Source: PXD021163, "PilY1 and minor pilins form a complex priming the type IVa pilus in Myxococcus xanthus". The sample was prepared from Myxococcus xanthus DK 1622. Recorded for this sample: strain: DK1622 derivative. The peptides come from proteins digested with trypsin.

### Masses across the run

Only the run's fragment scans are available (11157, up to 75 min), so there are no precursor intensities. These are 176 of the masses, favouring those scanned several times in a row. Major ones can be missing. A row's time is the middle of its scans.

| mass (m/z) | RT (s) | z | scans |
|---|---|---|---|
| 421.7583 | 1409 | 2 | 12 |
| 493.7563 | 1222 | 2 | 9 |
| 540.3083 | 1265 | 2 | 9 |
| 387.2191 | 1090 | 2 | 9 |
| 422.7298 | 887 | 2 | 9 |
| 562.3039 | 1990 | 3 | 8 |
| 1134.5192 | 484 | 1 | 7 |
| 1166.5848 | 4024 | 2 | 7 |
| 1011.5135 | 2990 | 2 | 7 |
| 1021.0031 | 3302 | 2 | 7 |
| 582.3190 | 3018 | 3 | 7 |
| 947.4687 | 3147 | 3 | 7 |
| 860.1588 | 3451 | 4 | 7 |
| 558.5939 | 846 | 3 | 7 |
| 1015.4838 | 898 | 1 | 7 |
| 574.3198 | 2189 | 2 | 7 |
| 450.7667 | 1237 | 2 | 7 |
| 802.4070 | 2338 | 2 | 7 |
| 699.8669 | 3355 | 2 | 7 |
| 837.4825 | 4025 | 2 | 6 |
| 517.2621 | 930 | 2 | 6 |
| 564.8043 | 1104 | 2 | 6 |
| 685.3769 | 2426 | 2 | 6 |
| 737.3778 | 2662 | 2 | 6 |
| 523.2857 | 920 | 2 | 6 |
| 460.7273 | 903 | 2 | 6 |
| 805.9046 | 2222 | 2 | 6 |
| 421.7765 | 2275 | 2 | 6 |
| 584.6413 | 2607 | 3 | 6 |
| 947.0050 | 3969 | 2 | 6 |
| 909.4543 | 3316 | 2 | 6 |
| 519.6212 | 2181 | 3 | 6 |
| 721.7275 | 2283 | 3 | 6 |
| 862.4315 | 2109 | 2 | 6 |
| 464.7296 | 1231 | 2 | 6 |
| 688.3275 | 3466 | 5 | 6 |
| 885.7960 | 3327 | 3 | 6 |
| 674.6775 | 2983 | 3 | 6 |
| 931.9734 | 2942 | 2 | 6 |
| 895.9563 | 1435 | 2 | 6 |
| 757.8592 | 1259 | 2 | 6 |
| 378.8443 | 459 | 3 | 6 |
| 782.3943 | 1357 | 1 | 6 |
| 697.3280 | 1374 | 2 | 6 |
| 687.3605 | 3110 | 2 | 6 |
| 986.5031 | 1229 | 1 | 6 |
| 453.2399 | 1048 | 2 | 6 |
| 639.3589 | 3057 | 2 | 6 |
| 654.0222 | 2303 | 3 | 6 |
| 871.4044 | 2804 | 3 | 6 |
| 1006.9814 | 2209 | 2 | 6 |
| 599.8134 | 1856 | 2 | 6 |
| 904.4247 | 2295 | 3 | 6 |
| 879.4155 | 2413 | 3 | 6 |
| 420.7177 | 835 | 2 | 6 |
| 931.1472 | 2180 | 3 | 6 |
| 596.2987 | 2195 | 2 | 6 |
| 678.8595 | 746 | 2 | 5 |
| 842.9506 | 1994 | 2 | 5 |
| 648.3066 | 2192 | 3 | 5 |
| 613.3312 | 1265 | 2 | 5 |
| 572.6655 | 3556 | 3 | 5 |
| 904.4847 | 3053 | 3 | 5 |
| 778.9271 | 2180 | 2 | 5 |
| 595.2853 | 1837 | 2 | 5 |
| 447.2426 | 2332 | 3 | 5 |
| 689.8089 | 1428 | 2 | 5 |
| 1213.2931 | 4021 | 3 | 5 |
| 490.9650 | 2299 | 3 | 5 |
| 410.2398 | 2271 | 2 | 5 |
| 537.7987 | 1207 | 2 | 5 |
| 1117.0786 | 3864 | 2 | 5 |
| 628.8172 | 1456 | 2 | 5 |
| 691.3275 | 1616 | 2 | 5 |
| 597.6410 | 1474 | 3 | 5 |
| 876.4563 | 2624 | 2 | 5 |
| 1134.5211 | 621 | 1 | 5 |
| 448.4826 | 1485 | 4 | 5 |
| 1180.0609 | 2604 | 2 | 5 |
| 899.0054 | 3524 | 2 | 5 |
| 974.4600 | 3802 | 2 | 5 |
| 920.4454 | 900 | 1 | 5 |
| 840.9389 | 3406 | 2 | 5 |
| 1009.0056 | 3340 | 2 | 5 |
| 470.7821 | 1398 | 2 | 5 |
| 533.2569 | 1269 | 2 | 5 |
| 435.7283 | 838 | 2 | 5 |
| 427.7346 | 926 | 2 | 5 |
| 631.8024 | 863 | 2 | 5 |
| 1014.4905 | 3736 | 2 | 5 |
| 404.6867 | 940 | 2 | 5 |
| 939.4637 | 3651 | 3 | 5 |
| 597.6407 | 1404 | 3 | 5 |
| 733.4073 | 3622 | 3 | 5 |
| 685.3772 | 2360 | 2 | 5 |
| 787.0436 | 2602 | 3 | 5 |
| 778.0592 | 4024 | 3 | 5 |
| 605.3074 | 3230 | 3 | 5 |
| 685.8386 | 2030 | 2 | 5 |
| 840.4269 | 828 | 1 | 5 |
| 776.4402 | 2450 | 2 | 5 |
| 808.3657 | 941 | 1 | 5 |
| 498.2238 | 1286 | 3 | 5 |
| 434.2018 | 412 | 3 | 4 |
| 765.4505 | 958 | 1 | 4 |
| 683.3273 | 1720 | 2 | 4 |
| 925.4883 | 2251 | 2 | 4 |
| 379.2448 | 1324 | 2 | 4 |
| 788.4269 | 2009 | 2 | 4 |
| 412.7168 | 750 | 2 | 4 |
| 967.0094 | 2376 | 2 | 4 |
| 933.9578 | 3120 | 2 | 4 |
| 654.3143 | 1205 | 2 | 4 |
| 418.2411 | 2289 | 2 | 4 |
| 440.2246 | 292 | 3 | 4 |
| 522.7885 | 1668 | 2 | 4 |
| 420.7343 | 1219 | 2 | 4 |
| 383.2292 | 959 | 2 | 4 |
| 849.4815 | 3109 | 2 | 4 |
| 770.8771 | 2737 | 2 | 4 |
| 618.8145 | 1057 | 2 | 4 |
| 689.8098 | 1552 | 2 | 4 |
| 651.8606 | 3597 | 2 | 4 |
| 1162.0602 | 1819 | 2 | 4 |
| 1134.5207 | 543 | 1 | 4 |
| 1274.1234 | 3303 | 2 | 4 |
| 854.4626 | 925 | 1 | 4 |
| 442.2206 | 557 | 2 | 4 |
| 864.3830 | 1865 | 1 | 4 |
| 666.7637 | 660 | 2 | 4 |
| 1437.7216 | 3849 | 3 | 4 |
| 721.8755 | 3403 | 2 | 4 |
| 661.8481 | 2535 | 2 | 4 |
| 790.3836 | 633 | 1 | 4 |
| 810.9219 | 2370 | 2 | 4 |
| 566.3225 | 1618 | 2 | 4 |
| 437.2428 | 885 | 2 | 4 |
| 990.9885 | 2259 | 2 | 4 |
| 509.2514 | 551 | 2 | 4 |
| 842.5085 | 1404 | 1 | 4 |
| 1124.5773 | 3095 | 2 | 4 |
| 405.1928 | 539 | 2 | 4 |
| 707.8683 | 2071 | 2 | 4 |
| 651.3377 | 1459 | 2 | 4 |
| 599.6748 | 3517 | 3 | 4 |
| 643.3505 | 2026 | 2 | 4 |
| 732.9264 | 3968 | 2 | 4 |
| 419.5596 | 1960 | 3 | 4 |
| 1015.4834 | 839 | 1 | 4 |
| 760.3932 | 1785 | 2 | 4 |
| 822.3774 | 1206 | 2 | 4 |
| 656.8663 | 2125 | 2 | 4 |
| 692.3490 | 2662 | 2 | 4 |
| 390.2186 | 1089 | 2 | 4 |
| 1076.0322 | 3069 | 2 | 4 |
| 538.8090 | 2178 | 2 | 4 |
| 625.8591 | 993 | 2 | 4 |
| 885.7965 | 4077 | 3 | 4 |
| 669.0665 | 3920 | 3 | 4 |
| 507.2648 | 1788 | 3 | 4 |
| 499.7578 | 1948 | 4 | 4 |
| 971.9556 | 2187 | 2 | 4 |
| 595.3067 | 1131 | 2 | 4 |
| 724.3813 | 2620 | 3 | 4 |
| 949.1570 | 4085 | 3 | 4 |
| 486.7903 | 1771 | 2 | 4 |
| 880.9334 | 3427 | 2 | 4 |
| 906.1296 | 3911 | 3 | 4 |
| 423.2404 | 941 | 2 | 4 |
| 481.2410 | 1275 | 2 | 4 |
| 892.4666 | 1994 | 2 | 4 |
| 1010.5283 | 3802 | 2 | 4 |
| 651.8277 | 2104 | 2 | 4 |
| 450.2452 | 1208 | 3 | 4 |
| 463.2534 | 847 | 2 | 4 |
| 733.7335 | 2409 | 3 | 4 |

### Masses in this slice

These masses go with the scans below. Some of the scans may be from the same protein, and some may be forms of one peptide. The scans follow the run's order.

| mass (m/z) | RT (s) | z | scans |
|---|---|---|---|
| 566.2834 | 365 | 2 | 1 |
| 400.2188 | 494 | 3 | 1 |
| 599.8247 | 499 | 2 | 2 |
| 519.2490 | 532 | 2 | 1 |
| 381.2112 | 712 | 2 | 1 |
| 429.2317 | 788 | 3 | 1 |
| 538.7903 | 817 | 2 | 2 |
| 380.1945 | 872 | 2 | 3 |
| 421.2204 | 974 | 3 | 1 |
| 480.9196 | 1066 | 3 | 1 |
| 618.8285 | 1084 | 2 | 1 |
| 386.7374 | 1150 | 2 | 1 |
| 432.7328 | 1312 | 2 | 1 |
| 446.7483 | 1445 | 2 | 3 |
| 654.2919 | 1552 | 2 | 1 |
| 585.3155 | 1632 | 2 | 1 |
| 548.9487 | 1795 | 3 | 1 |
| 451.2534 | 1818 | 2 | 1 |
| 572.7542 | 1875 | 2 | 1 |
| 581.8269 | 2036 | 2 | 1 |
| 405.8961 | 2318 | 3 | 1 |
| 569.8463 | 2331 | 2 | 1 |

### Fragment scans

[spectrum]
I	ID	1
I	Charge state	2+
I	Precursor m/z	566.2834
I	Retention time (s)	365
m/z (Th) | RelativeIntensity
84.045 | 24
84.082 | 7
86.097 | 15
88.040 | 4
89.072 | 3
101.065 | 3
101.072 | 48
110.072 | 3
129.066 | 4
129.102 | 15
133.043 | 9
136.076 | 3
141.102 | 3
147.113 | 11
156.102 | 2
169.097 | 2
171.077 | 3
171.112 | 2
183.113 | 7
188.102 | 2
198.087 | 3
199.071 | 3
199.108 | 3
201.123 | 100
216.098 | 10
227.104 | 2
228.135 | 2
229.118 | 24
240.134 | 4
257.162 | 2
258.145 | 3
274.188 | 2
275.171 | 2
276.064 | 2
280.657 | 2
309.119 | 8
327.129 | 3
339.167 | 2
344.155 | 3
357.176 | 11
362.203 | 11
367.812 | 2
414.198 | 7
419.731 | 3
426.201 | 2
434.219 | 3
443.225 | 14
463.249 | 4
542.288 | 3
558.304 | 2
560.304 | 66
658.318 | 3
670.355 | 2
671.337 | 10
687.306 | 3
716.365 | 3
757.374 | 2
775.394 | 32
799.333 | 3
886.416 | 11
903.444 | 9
Fragment ions: y1 +K (147.113); y2 +Q (275.171); y3 +S (362.203); y4 +T (463.249); y5 +P (560.304); y5^2 (280.657); y7 +SQ (775.394); y8 +Q (903.444); b2 +DL (229.118); b3 +Q (357.176); y1-H2O (129.102); y2-H2O (257.162); y2-NH3 (258.145); y5-H2O (542.288); y6-H2O (670.355); y6-NH3 (671.337); y7-H2O (757.374); y8-NH3 (886.416); y8-H2O^2 (443.225); b3-H2O (339.167); b4-H2O (426.201); a1 (88.040); a2 (201.123); internal PT-CO (171.112); internal QS-CO (188.102); internal QS-H2O (198.087); internal PT (199.108); internal QS (216.098); internal QSQ (344.155); internal SQPT (414.198); Imm-Q-NH3 (84.045); Imm-K-NH3 (84.082); Imm-L/I (86.097); Imm-Q (101.072)
Match: DLQSQPTSQK (confidence 0.99)
Protein: TPR domain protein (MXAN_3736, Q1D602)

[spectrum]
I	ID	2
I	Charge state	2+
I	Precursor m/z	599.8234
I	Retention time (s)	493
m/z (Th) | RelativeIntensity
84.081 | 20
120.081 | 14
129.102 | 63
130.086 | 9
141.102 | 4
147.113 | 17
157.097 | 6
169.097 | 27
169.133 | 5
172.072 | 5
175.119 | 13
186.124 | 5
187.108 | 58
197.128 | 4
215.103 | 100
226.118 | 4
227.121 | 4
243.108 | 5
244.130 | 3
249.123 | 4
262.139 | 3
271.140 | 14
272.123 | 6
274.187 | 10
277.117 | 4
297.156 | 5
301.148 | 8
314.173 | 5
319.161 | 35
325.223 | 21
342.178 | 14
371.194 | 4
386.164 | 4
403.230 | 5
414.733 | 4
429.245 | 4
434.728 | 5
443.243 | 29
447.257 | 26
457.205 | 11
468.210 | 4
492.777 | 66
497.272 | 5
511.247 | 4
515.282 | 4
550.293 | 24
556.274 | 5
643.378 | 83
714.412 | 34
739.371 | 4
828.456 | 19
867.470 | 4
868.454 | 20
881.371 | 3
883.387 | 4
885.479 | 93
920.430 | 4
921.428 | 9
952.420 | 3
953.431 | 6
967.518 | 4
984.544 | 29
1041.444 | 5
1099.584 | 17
Fragment ions: y1 +K (147.113); y2 +D (262.139); y3 +G (319.161); y4 +K (447.257); y6 +PV (643.378); y7 +A (714.412); y8 +N (828.456); y8^2 (414.733); y9 +G (885.479); y9^2 (443.243); y10 +V (984.544); y10^2 (492.777); y11 +D (1099.584); y11^2 (550.293); b2 +VD (215.103); b3 +V (314.173); b4 +G (371.194); b6 +NA (556.274); y1-H2O (129.102); y1-NH3 (130.086); y2-H2O (244.130); y3-H2O (301.148); y4-H2O (429.245); y9-H2O (867.470); y9-NH3 (868.454); y9-NH3^2 (434.728); y10-NH3 (967.518); b5-NH3 (468.210); a2 (187.108); internal AP-CO (141.102); internal VG (157.097); internal AP (169.097); internal PV-CO (169.133); internal GN (172.072); internal KG (186.124); internal PV (197.128); internal GNA (243.108); internal VGN (271.140); internal DVG (272.123); internal PVK (325.223); internal VGNA (342.178); internal DVGN (386.164); internal PVKGD (497.272); Imm-K-NH3 (84.081)
Match: VDVGNAPVKGDK (confidence 0.99)
Protein: DSBA-like thioredoxin domain protein (MXAN_3206, Q1D7G6)

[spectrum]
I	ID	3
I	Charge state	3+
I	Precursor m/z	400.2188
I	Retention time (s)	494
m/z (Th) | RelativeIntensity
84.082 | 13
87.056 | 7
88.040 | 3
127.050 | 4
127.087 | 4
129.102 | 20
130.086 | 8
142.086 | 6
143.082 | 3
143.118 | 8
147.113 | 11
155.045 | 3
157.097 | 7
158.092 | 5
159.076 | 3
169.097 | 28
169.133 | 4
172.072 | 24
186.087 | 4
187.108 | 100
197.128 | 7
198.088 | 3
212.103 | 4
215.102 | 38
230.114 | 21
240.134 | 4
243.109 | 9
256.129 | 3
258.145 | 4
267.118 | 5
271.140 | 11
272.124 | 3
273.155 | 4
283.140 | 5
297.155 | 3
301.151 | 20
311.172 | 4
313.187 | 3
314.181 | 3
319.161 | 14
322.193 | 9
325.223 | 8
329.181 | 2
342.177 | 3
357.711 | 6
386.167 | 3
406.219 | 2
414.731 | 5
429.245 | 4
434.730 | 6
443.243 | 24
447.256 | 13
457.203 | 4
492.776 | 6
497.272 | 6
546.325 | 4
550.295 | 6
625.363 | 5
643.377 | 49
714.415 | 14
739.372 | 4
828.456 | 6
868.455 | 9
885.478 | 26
Same neutral mass as scan 2, at another charge and at about the same time. Recurring here: scan 2's y6, y7, y8, y8^2, y9, y9^2, y10^2 and y11^2.
Fragment ions: y1 +K (147.113); y3 +GD (319.161); y4 +K (447.256); y5 +V (546.325); y6 +P (643.377); y6^2 (322.193); y7 +A (714.415); y7^2 (357.711); y8 +N (828.456); y8^2 (414.731); y9 +G (885.478); y9^2 (443.243); y10^2 +V (492.776); y11^2 +D (550.295); b2 +VD (215.102); y1-H2O (129.102); y1-NH3 (130.086); y3-H2O (301.151); y4-H2O (429.245); y6-H2O (625.363); y6-H2O^2 (313.187); y8-NH3^2 (406.219); y9-NH3 (868.455); y9-NH3^2 (434.730); a2 (187.108); internal VG (157.097); internal NA-CO (158.092); internal AP (169.097); internal PV-CO (169.133); internal GN (172.072); internal NA (186.087); internal PV (197.128); internal GNA (243.109); internal VGN (271.140); internal DVG (272.124); internal NAP (283.140); internal PVK (325.223); internal VGNA (342.177); internal DVGN (386.167); internal PVKGD (497.272); Imm-K-NH3 (84.082); Imm-N (87.056); Imm-D (88.040)
Match: VDVGNAPVKGDK (confidence 0.99)
Protein: DSBA-like thioredoxin domain protein (MXAN_3206, Q1D7G6)

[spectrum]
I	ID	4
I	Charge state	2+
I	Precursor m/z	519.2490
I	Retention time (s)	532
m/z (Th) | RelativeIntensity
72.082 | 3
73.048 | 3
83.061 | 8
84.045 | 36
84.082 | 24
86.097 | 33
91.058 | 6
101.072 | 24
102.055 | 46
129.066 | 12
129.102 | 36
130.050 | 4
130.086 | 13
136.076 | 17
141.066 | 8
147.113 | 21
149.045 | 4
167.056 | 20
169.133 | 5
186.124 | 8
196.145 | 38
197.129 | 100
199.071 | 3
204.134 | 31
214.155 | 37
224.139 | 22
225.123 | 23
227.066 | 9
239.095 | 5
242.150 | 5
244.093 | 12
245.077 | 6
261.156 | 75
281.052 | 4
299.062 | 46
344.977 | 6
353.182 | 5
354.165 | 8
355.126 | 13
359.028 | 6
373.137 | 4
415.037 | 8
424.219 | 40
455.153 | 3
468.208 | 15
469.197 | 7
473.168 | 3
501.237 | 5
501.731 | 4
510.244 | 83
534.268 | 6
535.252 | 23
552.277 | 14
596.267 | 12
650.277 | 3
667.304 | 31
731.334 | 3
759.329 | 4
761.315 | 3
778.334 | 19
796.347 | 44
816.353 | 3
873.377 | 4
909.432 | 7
Fragment ions: y1 +K (147.113); y2 +G (204.134); y3 +G (261.156); y4 +Y (424.219); y5 +Q (552.277); y6 +D (667.304); y7 +E (796.347); y8 +L (909.432); b2 +QL (242.150); y1-H2O (129.102); y1-NH3 (130.086); y2-H2O (186.124); y5-NH3 (535.252); y6-NH3 (650.277); y7-H2O (778.334); b2-H2O (224.139); b2-NH3 (225.123); b3-H2O (353.182); b3-NH3 (354.165); b4-H2O (468.208); b4-NH3 (469.197); b5-H2O (596.267); b6-H2O (759.329); b7-H2O (816.353); b8-H2O (873.377); a1 (101.072); a2 (214.155); precursor-H2O^2 (510.244); internal ED-H2O (227.066); internal DQ (244.093); internal ED (245.077); internal EDQ-H2O (355.126); internal EDQ (373.137); Imm-E-H2O (84.045); Imm-K-NH3 (84.082); Imm-L/I (86.097); Imm-E (102.055); Imm-Y (136.076)
Match: QLEDQYGGK (confidence 0.99)
Protein: DSBA-like thioredoxin domain protein (MXAN_3206, Q1D7G6)

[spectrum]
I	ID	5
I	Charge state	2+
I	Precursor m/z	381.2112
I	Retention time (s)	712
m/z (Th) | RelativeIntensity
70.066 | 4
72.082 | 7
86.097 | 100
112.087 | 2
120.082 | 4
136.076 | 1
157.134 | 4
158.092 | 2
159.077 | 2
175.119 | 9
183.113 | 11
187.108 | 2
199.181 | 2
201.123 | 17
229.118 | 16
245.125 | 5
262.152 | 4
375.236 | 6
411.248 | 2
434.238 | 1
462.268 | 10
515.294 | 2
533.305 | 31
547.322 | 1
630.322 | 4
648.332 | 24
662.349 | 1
Fragment ions: y1 +R (175.119); y2 +S (262.152); y3 +L (375.236); y5 +GT (533.305); y6 +E (662.349); b2 +VE (229.118); y1-NH3 (158.092); y2-NH3 (245.125); y5-H2O (515.294); a2 (201.123); internal GT (159.077); Imm-V (72.082); Imm-L/I (86.097); Imm-R-NH3 (112.087)
Match: VEGTLSR (confidence 0.80)
Protein: Translocation and assembly module TamB C-terminal domain-containing protein (BHS09_32485, A0AAE6KVN0), if the peptide is right

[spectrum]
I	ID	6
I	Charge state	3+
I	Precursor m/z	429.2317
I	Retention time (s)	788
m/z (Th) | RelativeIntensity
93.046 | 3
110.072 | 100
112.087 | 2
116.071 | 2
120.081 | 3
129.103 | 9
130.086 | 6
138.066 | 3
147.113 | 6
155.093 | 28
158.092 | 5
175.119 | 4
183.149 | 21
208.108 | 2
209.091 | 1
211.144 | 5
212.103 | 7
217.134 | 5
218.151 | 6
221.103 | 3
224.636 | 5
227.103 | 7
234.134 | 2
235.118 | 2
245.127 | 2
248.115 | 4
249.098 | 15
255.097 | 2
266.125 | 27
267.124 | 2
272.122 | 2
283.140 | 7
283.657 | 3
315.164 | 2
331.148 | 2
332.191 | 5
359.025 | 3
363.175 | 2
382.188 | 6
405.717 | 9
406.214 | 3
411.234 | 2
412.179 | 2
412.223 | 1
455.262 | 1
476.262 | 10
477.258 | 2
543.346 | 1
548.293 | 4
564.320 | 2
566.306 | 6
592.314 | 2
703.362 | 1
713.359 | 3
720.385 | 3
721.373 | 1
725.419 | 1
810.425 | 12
Fragment ions: y1 +K (147.113); y2 +A (218.151); y3 +N (332.191); y5 +HP (566.306); y5^2 (283.657); y7 +PF (810.425); y7^2 (405.717); b2 +HQ (266.125); b3 +P (363.175); b4 +L (476.262); b6 +PF (720.385); y1-H2O (129.103); y1-NH3 (130.086); y3-NH3 (315.164); y4-H2O (411.234); y4-NH3 (412.223); b2-H2O (248.115); b2-NH3 (249.098); b6-NH3 (703.362); internal PL-CO (183.149); internal PL (211.144); internal PN (212.103); internal PF-CO (217.134); internal HP (235.118); internal PF (245.127); internal PNA (283.140); internal PFH (382.188); internal PLPF (455.262); Imm-H (110.072); Imm-F (120.081)
Match: HQPLPFHPNAK (confidence 0.99)
Protein: DSBA-like thioredoxin domain protein (MXAN_3206, Q1D7G6)

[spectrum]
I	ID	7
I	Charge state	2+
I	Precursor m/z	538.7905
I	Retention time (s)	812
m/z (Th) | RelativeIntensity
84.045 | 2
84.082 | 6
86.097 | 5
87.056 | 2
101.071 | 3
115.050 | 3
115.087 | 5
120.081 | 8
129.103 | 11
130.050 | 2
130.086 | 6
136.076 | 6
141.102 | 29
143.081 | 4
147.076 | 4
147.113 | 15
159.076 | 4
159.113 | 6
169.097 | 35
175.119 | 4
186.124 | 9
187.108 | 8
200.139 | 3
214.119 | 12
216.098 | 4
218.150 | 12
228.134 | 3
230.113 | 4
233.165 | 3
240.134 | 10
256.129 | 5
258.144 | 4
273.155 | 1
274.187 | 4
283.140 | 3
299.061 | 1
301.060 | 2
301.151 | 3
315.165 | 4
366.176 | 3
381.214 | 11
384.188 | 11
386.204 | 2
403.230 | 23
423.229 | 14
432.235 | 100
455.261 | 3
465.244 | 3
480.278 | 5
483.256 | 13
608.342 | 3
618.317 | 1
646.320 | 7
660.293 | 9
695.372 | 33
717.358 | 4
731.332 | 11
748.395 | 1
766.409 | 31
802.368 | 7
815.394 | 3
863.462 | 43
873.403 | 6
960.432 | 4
Fragment ions: y1 +K (147.113); y2 +A (218.150); y3 +Y (381.214); y4 +V (480.278); y5 +Q (608.342); y6 +S (695.372); y7 +A (766.409); y8 +P (863.462); y8^2 (432.235); b2 +GG (115.050); b3 +V (214.119); y1-H2O (129.103); y1-NH3 (130.086); y2-H2O (200.139); y7-H2O (748.395); y8-H2O^2 (423.229); a2 (87.056); a3 (186.124); internal PA-CO (141.102); internal AS (159.076); internal PA (169.097); internal SQ (216.098); internal QV (228.134); internal PAS (256.129); internal SQV (315.165); internal PASQ (384.188); internal ASQV (386.204); internal PASQV (483.256); internal PASQVY (646.320); Imm-Q-NH3 (84.045); Imm-K-NH3 (84.082); Imm-Q (101.071); Imm-Y (136.076)
Match: GGVPASQVYAK (confidence 0.99)
Protein: DSBA-like thioredoxin domain protein (MXAN_3206, Q1D7G6)

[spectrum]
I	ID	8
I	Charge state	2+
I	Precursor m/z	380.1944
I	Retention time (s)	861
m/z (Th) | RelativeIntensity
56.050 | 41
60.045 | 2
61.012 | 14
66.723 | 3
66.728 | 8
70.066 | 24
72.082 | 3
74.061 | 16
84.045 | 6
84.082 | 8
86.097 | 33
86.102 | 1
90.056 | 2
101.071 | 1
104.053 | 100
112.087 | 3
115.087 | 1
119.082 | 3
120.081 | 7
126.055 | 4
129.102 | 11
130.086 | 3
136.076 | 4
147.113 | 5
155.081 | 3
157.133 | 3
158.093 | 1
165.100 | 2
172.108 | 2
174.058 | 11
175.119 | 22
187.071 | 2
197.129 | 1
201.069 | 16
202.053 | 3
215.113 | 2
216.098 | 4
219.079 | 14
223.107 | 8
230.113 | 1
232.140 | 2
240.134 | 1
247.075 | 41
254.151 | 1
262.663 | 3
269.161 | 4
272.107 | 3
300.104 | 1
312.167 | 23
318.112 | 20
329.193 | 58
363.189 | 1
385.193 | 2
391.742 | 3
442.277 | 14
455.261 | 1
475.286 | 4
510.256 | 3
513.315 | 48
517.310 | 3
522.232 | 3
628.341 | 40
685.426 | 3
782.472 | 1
Fragment ions: y1 +R (175.119); y2 +G (232.140); y3 +P (329.193); y4 +L (442.277); y5 +A (513.315); y6 +D (628.341); b2 +MD (247.075); b3 +A (318.112); y1-NH3 (158.093); y2-NH3 (215.113); y3-NH3 (312.167); b3-H2O (300.104); a2 (219.079); internal PG (155.081); internal DA (187.071); Imm-P (70.066); Imm-L/I (86.097); Imm-M (104.053); Imm-R-NH3 (112.087)
Match: MDALPGR (confidence 0.99)
Protein: cytochrome-c oxidase (coxB, Q1CZF2)

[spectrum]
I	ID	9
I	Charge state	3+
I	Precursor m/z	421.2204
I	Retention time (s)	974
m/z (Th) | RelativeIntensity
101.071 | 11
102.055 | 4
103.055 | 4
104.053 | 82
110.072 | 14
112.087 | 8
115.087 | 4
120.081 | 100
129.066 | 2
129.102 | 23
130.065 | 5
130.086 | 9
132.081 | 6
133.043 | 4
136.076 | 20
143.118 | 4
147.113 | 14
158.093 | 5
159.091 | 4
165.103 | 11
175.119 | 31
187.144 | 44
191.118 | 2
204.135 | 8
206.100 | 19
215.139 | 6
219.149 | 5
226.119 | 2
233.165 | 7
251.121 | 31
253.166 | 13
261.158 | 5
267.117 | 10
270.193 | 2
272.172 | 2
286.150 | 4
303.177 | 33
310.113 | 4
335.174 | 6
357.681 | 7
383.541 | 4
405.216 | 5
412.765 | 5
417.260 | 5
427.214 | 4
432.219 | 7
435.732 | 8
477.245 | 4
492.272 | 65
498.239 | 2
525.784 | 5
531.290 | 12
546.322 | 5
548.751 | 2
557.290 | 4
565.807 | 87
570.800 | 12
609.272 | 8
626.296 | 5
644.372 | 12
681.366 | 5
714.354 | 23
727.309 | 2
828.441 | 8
Fragment ions: y1 +R (175.119); y2 +Q (303.177); y3 +E (432.219); y6 +PQG (714.354); y6^2 (357.681); y7^2 +R (435.732); y8^2 +L (492.272); y9^2 +F (565.807); y1-NH3 (158.093); y2-NH3 (286.150); y7-NH3^2 (427.214); y9-NH3^2 (557.290); a2 (251.121); internal PQ (226.119); internal FL-CO (233.165); internal FL (261.158); internal LR (270.193); internal FLR (417.260); Imm-Q (101.071); Imm-E (102.055); Imm-M (104.053); Imm-R-NH3 (112.087); Imm-F (120.081)
Match: MFLRPQGEQR (confidence 0.99)
Protein: Lipoprotein (MXAN_2270, Q1DA32)

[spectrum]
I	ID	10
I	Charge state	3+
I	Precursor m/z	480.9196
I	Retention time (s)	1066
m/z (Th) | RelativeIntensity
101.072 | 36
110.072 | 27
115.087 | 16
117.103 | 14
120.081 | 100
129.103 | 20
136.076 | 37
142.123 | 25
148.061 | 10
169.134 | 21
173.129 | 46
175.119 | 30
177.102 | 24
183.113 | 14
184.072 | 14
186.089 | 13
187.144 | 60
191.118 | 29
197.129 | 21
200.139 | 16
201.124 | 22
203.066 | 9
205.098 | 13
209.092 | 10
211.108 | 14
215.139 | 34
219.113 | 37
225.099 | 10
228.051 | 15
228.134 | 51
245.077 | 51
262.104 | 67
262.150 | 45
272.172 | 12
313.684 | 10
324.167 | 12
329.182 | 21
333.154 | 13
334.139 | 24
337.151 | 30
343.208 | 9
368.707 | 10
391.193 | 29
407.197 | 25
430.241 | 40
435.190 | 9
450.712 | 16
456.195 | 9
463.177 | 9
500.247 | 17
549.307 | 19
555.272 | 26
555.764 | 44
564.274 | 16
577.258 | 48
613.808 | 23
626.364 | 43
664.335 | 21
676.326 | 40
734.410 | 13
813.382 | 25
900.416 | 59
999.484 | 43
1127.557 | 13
Fragment ions: y1 +R (175.119); y2 +S (262.150); y3 +E (391.193); y5 +AD (577.258); y6 +V (676.326); y7 +H (813.382); y7^2 (407.197); y8 +S (900.416); y8^2 (450.712); y9 +V (999.484); y9^2 (500.247); y10^2 +Q (564.274); y11^2 +V (613.808); y12^2 +T (664.335); b2 +IT (215.139); y10-H2O^2 (555.272); y10-NH3^2 (555.764); b2-H2O (197.129); a2 (187.144); internal VSH (324.167); internal TVQ (329.182); Imm-Q (101.072); Imm-H (110.072)
Match: ITVQVSHVADESR (confidence 0.99)
Protein: Lipoprotein (MXAN_2270, Q1DA32)

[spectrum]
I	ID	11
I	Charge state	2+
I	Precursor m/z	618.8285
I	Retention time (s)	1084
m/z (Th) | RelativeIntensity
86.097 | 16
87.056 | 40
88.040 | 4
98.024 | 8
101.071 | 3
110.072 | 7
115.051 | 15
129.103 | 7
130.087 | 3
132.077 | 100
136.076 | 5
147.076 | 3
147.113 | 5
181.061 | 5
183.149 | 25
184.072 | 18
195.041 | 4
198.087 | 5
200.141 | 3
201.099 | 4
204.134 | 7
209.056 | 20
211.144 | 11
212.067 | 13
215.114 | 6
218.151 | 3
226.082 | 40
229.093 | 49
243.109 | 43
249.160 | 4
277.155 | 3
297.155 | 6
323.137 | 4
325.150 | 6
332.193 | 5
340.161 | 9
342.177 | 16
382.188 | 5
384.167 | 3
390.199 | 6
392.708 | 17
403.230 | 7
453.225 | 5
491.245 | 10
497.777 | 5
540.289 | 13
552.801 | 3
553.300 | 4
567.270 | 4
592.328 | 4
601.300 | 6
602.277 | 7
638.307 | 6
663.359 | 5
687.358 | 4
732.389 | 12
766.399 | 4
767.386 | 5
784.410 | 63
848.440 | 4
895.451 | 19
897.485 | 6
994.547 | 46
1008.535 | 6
Fragment ions: y1 +K (147.113); y2 +A (218.151); y3 +N (332.193); y4 +A (403.230); y5 +H (540.289); y6 +F (687.358); y7 +P (784.410); y7^2 (392.708); y9 +PL (994.547); y9^2 (497.777); b2 +NQ (243.109); b3 +P (340.161); y1-H2O (129.103); y1-NH3 (130.087); y2-H2O (200.141); y7-NH3 (767.386); b2-NH3 (226.082); b3-NH3 (323.137); a1 (87.056); a2 (215.114); internal PL-CO (183.149); internal PL (211.144); internal PFH (382.188); internal PFHA (453.225); internal PFHAN (567.270); internal PLPFH (592.328); internal PFHANA (638.307); internal PLPFHA (663.359); Imm-L/I (86.097); Imm-Q (101.071); Imm-H (110.072)
Match: NQPLPFHANAK (confidence 0.99)
Protein: DSBA-like thioredoxin domain protein (MXAN_3206, Q1D7G6)
Further peaks fit a co-eluting peptide: NNIYIQTGEGK/2 at m/z 618.81, with y2 (204.134); b2 (229.093); b3 (342.177); y4 (390.199); y5 (491.245); y7 (732.389); y8 (895.451); y9 (1008.535)

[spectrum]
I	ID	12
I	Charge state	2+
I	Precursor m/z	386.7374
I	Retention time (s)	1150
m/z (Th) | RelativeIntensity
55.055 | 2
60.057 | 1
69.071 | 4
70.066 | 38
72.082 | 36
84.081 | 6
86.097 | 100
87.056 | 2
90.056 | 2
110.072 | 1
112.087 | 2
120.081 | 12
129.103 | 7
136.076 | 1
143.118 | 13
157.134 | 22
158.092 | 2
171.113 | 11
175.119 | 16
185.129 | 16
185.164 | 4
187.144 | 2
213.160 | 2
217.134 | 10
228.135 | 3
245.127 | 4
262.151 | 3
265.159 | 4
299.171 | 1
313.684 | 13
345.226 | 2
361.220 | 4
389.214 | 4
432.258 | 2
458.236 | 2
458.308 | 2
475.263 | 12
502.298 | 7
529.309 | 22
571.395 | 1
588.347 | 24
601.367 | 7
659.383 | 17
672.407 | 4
Fragment ions: y1 +R (175.119); y2 +S (262.151); y3 +V (361.220); y4 +N (475.263); y5 +L (588.347); y6 +A (659.383); b2 +IA (185.129); y1-NH3 (158.092); y2-NH3 (245.127); y4-NH3 (458.236); a2 (157.134); internal LN (228.135); internal ALN (299.171); Imm-V (72.082); Imm-L/I (86.097); Imm-N (87.056); Imm-R-NH3 (112.087)
Match: IALNVSR (confidence 0.99)
Protein: Lipoprotein (MXAN_7220, Q1CW90)

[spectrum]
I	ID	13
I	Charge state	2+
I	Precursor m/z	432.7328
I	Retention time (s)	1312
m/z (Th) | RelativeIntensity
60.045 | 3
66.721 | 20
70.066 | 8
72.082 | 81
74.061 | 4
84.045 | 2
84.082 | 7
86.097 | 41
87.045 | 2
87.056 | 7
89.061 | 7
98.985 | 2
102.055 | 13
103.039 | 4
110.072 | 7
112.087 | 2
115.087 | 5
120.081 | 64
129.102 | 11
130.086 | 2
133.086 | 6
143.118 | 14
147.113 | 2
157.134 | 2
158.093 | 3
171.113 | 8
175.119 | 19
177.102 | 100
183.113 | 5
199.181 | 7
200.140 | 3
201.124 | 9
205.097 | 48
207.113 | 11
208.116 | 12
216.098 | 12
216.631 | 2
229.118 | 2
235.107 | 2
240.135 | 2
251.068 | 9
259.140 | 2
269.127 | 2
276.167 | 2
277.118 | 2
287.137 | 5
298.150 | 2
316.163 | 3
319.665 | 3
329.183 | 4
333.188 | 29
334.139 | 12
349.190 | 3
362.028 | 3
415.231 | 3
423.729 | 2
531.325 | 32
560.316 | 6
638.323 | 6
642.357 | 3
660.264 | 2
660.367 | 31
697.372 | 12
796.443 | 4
Fragment ions: y1 +R (175.119); y2 +T (276.167); y3 +G (333.188); y4^2 +V (216.631); y5 +V (531.325); y6 +E (660.367); b2 +GF (205.097); b3 +E (334.139); y1-NH3 (158.093); y2-NH3 (259.140); y3-NH3 (316.163); y4-NH3 (415.231); y4-NH3^2 (208.116); y6-H2O (642.357); a2 (177.102); precursor-H2O^2 (423.729); internal EV-CO (201.124); internal EV (229.118); internal FE (277.118); Imm-V (72.082); Imm-T (74.061); Imm-E-H2O (84.045); Imm-E (102.055); Imm-R-NH3 (112.087); Imm-F (120.081)
Match: GFEVVGTR (confidence 0.99)
Protein: Uncharacterized protein (MXAN_3989, Q1D5A4)

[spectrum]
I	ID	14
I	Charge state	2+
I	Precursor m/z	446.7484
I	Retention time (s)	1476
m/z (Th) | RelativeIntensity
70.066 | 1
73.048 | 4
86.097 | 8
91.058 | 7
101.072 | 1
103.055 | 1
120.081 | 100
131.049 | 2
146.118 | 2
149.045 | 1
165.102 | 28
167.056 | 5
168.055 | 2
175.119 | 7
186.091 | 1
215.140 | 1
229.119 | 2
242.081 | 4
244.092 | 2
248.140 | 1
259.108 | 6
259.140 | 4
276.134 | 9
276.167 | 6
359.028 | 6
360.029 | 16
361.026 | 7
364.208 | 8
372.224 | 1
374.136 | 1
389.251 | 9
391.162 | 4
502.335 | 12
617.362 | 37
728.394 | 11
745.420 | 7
Fragment ions: y1 +R (175.119); y2 +T (276.167); y3 +I (389.251); y4 +I (502.335); y5 +D (617.362); y6 +Q (745.420); b2 +FQ (276.134); b3 +D (391.162); y2-NH3 (259.140); y3-NH3 (372.224); y6-NH3 (728.394); y6-H2O^2 (364.208); b2-NH3 (259.108); b3-NH3 (374.136); a2 (248.140); internal IT (215.140); internal DI (229.119); internal QD (244.092); Imm-L/I (86.097); Imm-Q (101.072); Imm-F (120.081)
Match: FQDIITR (confidence 0.99)
Protein: DSBA-like thioredoxin domain protein (MXAN_3206, Q1D7G6)

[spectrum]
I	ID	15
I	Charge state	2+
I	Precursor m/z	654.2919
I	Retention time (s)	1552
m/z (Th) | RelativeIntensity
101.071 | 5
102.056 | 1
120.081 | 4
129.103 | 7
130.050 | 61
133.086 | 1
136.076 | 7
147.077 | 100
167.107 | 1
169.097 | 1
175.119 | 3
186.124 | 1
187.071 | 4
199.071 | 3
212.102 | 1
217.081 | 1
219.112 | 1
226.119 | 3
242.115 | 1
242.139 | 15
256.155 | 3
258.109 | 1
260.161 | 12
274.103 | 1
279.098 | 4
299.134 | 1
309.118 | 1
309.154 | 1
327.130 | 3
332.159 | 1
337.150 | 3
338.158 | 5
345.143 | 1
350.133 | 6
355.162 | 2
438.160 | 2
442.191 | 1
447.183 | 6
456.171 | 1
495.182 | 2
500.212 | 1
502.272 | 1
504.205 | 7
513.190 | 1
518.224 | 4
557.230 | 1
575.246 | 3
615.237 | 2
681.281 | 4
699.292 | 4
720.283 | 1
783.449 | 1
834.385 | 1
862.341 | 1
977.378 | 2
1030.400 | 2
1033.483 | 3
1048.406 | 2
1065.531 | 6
Fragment ions: y1 +Q (147.077); y2 +I (260.161); y8 (834.385); b2 +EG (187.071); b3 +A (258.109); b4 +S (345.143); b8 (699.292); b9 +Y (862.341); b10 +D (977.378); b11 +A (1048.406); y1-NH3 (130.050); b4-H2O (327.130); b5-H2O (456.171); b6-H2O (513.190); b8-H2O (681.281); b11-H2O (1030.400); a1 (102.056); internal PA (169.097); internal SE-H2O (199.071); internal SE (217.081); internal GPA (226.119); internal SEG (274.103); internal YD (279.098); internal PAY (332.159); internal AYD (350.133); internal EGPA (355.162); internal PAYD (447.183); internal PAYDA (518.224); Imm-Q (101.071); Imm-Y (136.076)
Match: EGASEGPAYDAIQ (confidence 0.99)
Protein: cytochrome-c oxidase (coxB, Q1CZF2)

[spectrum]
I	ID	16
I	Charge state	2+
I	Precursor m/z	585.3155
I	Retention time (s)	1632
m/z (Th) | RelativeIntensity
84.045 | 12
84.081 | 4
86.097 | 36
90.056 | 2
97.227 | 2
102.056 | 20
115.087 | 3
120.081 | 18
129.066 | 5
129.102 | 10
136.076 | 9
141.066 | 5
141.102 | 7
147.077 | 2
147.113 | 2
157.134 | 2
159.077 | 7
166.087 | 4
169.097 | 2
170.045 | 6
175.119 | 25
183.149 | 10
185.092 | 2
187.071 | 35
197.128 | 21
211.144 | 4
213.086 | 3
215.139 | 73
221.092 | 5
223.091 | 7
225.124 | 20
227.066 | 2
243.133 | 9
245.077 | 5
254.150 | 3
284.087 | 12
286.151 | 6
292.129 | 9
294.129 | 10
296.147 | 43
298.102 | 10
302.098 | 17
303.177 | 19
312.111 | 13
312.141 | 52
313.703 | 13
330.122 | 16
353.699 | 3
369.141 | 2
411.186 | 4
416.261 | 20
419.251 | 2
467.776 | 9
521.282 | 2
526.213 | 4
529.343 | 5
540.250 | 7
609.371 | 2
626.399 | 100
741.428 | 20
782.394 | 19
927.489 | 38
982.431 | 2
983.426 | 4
Fragment ions: y1 +R (175.119); y2 +Q (303.177); y3 +I (416.261); y4 +I (529.343); y5 +P (626.399); y5^2 (313.703); y6 +D (741.428); y8 +GE (927.489); b2 +EL (243.133); y2-NH3 (286.151); y5-NH3 (609.371); b2-H2O (225.124); b4-H2O (411.186); b5-H2O (526.213); a1 (102.056); a2 (215.139); internal GE-CO (159.077); internal PI-CO (183.149); internal DP-CO (185.092); internal GE (187.071); internal PI (211.144); internal DP (213.086); internal ED-H2O (227.066); internal ED (245.077); internal GED-H2O (284.087); internal GED (302.098); Imm-E-H2O (84.045); Imm-L/I (86.097)
Match: ELGEDPIIQR (confidence 0.90)
Protein: Lipoprotein (MXAN_7220, Q1CW90)

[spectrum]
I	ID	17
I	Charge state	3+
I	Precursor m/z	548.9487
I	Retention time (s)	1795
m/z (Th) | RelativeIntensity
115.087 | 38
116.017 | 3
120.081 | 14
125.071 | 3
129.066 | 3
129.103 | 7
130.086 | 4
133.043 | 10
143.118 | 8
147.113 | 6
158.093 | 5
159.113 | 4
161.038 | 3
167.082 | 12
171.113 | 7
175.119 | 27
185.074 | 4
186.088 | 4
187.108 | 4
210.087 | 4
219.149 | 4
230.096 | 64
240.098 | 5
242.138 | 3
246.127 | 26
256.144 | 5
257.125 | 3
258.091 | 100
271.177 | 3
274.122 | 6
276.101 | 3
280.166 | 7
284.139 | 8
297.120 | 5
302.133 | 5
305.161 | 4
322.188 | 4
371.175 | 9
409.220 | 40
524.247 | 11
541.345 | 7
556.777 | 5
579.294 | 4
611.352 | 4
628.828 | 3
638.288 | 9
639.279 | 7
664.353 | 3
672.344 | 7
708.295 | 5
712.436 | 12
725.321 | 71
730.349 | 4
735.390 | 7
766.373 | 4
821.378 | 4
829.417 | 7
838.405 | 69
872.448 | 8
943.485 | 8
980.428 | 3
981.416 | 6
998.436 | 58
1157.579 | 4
Fragment ions: y1 +K (147.113); y6 (664.353); y7 +A (735.390); y8 +H (872.448); y9 +A (943.485); y11 +DV (1157.579); y11^2 (579.294); y12^2 +V (628.828); y13^2 +S (672.344); y15^2 +GM (766.373); b2 +LG (171.113); y1-H2O (129.103); y1-NH3 (130.086); b3-H2O (284.139); b4-H2O (371.175); a2 (143.118)
Match: LGMSVDVAHASESTLK (confidence 0.90)
Protein: Peptidase, M19 (Membrane dipeptidase) family (MXAN_3273, Q1D7A1)

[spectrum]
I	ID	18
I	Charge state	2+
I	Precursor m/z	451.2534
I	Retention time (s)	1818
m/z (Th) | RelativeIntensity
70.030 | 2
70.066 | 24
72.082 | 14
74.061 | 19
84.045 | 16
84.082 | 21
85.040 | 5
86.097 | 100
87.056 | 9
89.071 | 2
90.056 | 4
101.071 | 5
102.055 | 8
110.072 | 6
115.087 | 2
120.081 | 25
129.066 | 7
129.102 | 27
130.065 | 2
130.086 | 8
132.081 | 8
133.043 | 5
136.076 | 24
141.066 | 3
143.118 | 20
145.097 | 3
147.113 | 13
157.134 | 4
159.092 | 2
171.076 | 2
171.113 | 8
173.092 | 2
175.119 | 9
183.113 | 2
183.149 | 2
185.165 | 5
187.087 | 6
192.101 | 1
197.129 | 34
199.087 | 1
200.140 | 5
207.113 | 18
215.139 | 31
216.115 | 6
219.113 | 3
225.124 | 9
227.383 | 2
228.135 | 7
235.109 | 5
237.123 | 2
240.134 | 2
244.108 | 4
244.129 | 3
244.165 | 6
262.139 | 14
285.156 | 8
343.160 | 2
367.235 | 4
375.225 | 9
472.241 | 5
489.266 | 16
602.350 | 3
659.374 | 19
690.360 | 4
Fragment ions: y1 +K (147.113); y2 +D (262.139); y3 +L (375.225); y4 +N (489.266); y5 +L (602.350); y6 +G (659.374); y1-H2O (129.102); y1-NH3 (130.086); y2-H2O (244.129); y4-NH3 (472.241); b2-H2O (225.124); a1 (102.055); a2 (215.139); internal GLN (285.156); internal NLD (343.160); Imm-E-H2O (84.045); Imm-K-NH3 (84.082); Imm-L/I (86.097); Imm-N (87.056)
Match: ELGLNLDK (confidence 0.99)
Protein: DSBA-like thioredoxin domain protein (MXAN_3206, Q1D7G6)

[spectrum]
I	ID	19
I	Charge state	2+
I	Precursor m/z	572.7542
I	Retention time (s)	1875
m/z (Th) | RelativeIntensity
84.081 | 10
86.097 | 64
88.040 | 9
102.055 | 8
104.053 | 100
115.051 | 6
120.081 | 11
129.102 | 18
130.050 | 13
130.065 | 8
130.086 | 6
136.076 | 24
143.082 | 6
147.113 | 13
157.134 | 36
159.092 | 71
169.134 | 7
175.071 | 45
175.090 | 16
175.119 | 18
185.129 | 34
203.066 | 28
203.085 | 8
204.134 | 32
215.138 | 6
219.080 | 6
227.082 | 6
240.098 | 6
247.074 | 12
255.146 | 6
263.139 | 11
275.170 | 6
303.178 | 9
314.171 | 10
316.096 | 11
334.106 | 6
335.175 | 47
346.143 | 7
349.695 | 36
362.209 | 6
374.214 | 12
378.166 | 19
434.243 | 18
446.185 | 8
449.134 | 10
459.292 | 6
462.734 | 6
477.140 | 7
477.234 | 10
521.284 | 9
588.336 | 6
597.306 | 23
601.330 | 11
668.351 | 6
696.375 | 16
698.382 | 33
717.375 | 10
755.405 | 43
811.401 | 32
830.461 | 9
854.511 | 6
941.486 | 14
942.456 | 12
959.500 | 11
Fragment ions: y1 +K (147.113); y2 +G (204.134); y3 +M (335.175); y4 +V (434.243); y5 +Y (597.306); y6 +V (696.375); y7 +D (811.401); b2 +DS (203.066); b3 +M (334.106); b4 +D (449.134); y1-H2O (129.102); y1-NH3 (130.086); b3-H2O (316.096); a1 (88.040); a2 (175.071); internal MDV (346.143); internal VYV (362.209); internal DVY (378.166); internal DVYV (477.234); Imm-K-NH3 (84.081); Imm-M (104.053); Imm-Y (136.076)
Match: DSMDVYVMGK (confidence 0.99)
Protein: cytochrome-c oxidase (coxB, Q1CZF2)

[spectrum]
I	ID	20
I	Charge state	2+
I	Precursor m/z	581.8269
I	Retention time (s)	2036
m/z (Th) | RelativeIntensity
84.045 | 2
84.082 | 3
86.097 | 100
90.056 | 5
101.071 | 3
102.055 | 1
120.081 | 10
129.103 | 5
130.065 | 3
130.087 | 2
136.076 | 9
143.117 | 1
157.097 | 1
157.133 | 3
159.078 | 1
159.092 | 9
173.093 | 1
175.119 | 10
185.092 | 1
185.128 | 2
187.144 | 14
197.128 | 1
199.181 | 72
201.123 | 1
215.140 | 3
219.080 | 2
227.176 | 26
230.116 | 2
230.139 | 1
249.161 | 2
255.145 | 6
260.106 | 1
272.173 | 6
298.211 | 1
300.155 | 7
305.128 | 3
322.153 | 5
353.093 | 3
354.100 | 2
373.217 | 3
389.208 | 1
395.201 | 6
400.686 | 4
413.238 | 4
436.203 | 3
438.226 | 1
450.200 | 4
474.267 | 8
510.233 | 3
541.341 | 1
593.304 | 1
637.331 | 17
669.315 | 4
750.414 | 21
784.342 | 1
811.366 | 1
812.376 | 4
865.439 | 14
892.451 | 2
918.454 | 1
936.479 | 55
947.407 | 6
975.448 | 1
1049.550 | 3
Fragment ions: y1 +R (175.119); y2 +P (272.173); y3 +T (373.217); y4 +T (474.267); y5 +Y (637.331); y6 +L (750.414); y7 +D (865.439); y8 +A (936.479); y9 +I (1049.550); b2 +LI (227.176); b3 +A (298.211); b4 +D (413.238); y2-NH3 (255.145); a2 (199.181); internal IA-CO (157.133); internal IA (185.128); internal IAD (300.155); Imm-L/I (86.097); Imm-Y (136.076)
Match: LIADLYTTPR (confidence 0.90); else LLADLYTTPR (confidence 0.10)
The I/L forms fit the peaks equally well.
Protein: Lipoprotein (MXAN_5243, Q1D1S8)

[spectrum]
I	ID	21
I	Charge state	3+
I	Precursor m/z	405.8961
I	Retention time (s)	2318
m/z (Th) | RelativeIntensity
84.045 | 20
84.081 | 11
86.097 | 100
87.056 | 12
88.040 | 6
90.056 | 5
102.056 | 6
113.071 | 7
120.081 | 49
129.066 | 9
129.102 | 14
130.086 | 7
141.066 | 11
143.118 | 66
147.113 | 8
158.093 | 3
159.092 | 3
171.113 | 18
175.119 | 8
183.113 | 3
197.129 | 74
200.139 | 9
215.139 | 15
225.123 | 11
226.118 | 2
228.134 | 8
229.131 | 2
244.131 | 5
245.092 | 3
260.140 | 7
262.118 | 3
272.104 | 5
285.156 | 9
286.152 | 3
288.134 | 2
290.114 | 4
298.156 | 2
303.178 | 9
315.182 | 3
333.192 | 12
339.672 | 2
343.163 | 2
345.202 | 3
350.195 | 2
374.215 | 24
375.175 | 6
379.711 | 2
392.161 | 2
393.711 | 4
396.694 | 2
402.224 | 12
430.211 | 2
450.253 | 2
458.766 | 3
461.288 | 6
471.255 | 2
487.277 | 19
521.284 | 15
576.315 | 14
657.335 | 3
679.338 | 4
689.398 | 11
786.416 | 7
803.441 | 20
Compared with scan 18, the neutral mass is about 314.17 Da heavier. Recurring here: that scan's y1. Shifted by that mass: scan 18's y2 to 576.315 (y4 here), y3 to 689.398 (y5 here), y4 to 803.441 (y6 here).
Fragment ions: y1 +K (147.113); y2 +W (333.192); y3 +K (461.288); y4 +D (576.315); y5 +L (689.398); y5^2 (345.202); y6 +N (803.441); y6^2 (402.224); y7^2 +L (458.766); y8^2 +G (487.277); y1-H2O (129.102); y1-NH3 (130.086); y2-H2O (315.182); y6-NH3 (786.416); y6-NH3^2 (393.711); y7-NH3^2 (450.253); b2-H2O (225.123); a1 (102.056); a2 (215.139); internal GLN (285.156); internal NLD (343.163); internal DKW (430.211); internal NLDK (471.255); Imm-E-H2O (84.045); Imm-K-NH3 (84.081); Imm-L/I (86.097); Imm-N (87.056); Imm-D (88.040); Imm-W (159.092)
Match: ELGLNLDKWK (confidence 0.99)
Protein: DSBA-like thioredoxin domain protein (MXAN_3206, Q1D7G6)

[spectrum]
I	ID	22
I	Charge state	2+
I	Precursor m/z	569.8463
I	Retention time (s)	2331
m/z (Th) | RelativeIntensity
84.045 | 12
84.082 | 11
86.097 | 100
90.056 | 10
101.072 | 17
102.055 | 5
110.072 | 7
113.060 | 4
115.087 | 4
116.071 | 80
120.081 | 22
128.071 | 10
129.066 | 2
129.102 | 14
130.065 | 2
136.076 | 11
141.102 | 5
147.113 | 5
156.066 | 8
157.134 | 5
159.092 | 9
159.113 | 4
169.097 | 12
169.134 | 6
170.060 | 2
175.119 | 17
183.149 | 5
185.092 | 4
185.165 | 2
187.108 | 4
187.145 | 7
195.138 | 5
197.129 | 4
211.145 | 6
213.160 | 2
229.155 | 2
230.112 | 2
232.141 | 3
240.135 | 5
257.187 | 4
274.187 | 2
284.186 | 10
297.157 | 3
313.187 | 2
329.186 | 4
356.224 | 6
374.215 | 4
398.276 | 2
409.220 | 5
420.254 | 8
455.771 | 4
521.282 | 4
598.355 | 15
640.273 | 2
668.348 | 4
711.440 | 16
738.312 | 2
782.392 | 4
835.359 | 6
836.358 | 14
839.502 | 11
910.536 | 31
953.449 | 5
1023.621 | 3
Fragment ions: y1 +P (116.071); y2 +I (229.155); b4 (398.276); b6 +EA (598.355); b7 +I (711.440); b7^2 (356.224); b8 +Q (839.502); b8^2 (420.254); b9 +A (910.536); b9^2 (455.771); b10 +I (1023.621); y2-H2O (211.145); internal AIQ (313.187); Imm-E-H2O (84.045); Imm-K-NH3 (84.082); Imm-L/I (86.097); Imm-Q (101.072); Imm-E (102.055)
Match: KAVVEAIQAIP (confidence 0.99)
Protein: Uncharacterized protein (MXAN_3989, Q1D5A4)

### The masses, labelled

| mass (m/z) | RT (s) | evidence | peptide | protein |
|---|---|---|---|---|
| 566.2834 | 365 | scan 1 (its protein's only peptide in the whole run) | DLQSQPTSQK | TPR domain protein (Q1D602) (rests on one peptide) |
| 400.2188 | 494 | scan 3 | VDVGNAPVKGDK | DSBA-like thioredoxin domain protein (Q1D7G6) |
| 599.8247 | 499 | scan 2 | VDVGNAPVKGDK | DSBA-like thioredoxin domain protein (Q1D7G6) |
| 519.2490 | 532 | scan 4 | QLEDQYGGK | DSBA-like thioredoxin domain protein (Q1D7G6) |
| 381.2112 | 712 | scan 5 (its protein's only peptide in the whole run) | VEGTLSR (uncertain) | Translocation and assembly module TamB C-terminal domain-containing protein (A0AAE6KVN0), if the peptide is right (rests on one peptide) |
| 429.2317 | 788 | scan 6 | HQPLPFHPNAK | DSBA-like thioredoxin domain protein (Q1D7G6) |
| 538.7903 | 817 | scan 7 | GGVPASQVYAK | DSBA-like thioredoxin domain protein (Q1D7G6) |
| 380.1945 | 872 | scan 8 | MDALPGR | coxB |
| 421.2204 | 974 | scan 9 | MFLRPQGEQR | Lipoprotein (Q1DA32) |
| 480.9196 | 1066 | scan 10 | ITVQVSHVADESR | Lipoprotein (Q1DA32) |
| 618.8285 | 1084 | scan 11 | NQPLPFHANAK | DSBA-like thioredoxin domain protein (Q1D7G6) |
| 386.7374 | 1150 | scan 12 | IALNVSR | Lipoprotein (Q1CW90) |
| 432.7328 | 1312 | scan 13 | GFEVVGTR | Uncharacterized protein (Q1D5A4) |
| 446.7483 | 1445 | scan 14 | FQDIITR | DSBA-like thioredoxin domain protein (Q1D7G6) |
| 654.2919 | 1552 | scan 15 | EGASEGPAYDAIQ | coxB |
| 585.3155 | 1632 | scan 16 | ELGEDPIIQR | Lipoprotein (Q1CW90) |
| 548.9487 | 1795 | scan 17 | LGMSVDVAHASESTLK | Peptidase, M19 (Membrane dipeptidase) family (Q1D7A1) |
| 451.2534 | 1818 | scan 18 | ELGLNLDK | DSBA-like thioredoxin domain protein (Q1D7G6) |
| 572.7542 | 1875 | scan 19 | DSMDVYVMGK | coxB |
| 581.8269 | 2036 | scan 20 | LIADLYTTPR | Lipoprotein (Q1D1S8) |
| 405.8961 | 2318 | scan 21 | ELGLNLDKWK | DSBA-like thioredoxin domain protein (Q1D7G6) |
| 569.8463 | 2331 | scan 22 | KAVVEAIQAIP | Uncharacterized protein (Q1D5A4) |

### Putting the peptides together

- Scans 2, 3, 4, 6, 7, 11, 14, 18 and 21: 8 peptides of DSBA-like thioredoxin domain protein (MXAN_3206, Q1D7G6). These scans cover residues 55-64, 72-78, 127-137, 215-225, 375-386, 412-420 and 427-437 of its 551 residues.
- Scans 8, 15 and 19: 3 peptides of cytochrome-c oxidase (coxB, Q1CZF2). These scans cover residues 101-110, 158-164 and 336-348 of its 348 residues.
- Scans 9 and 10: 2 peptides of Lipoprotein (MXAN_2270, Q1DA32). These scans cover residues 572-581 and 595-607 of its 768 residues.
- Scans 12 and 16: 2 peptides of Lipoprotein (MXAN_7220, Q1CW90). These scans cover residues 173-179 and 291-300 of its 468 residues.
- Scans 13 and 22: 2 peptides of Uncharacterized protein (MXAN_3989, Q1D5A4). These scans cover residues 103-110 and 195-205 of its 205 residues.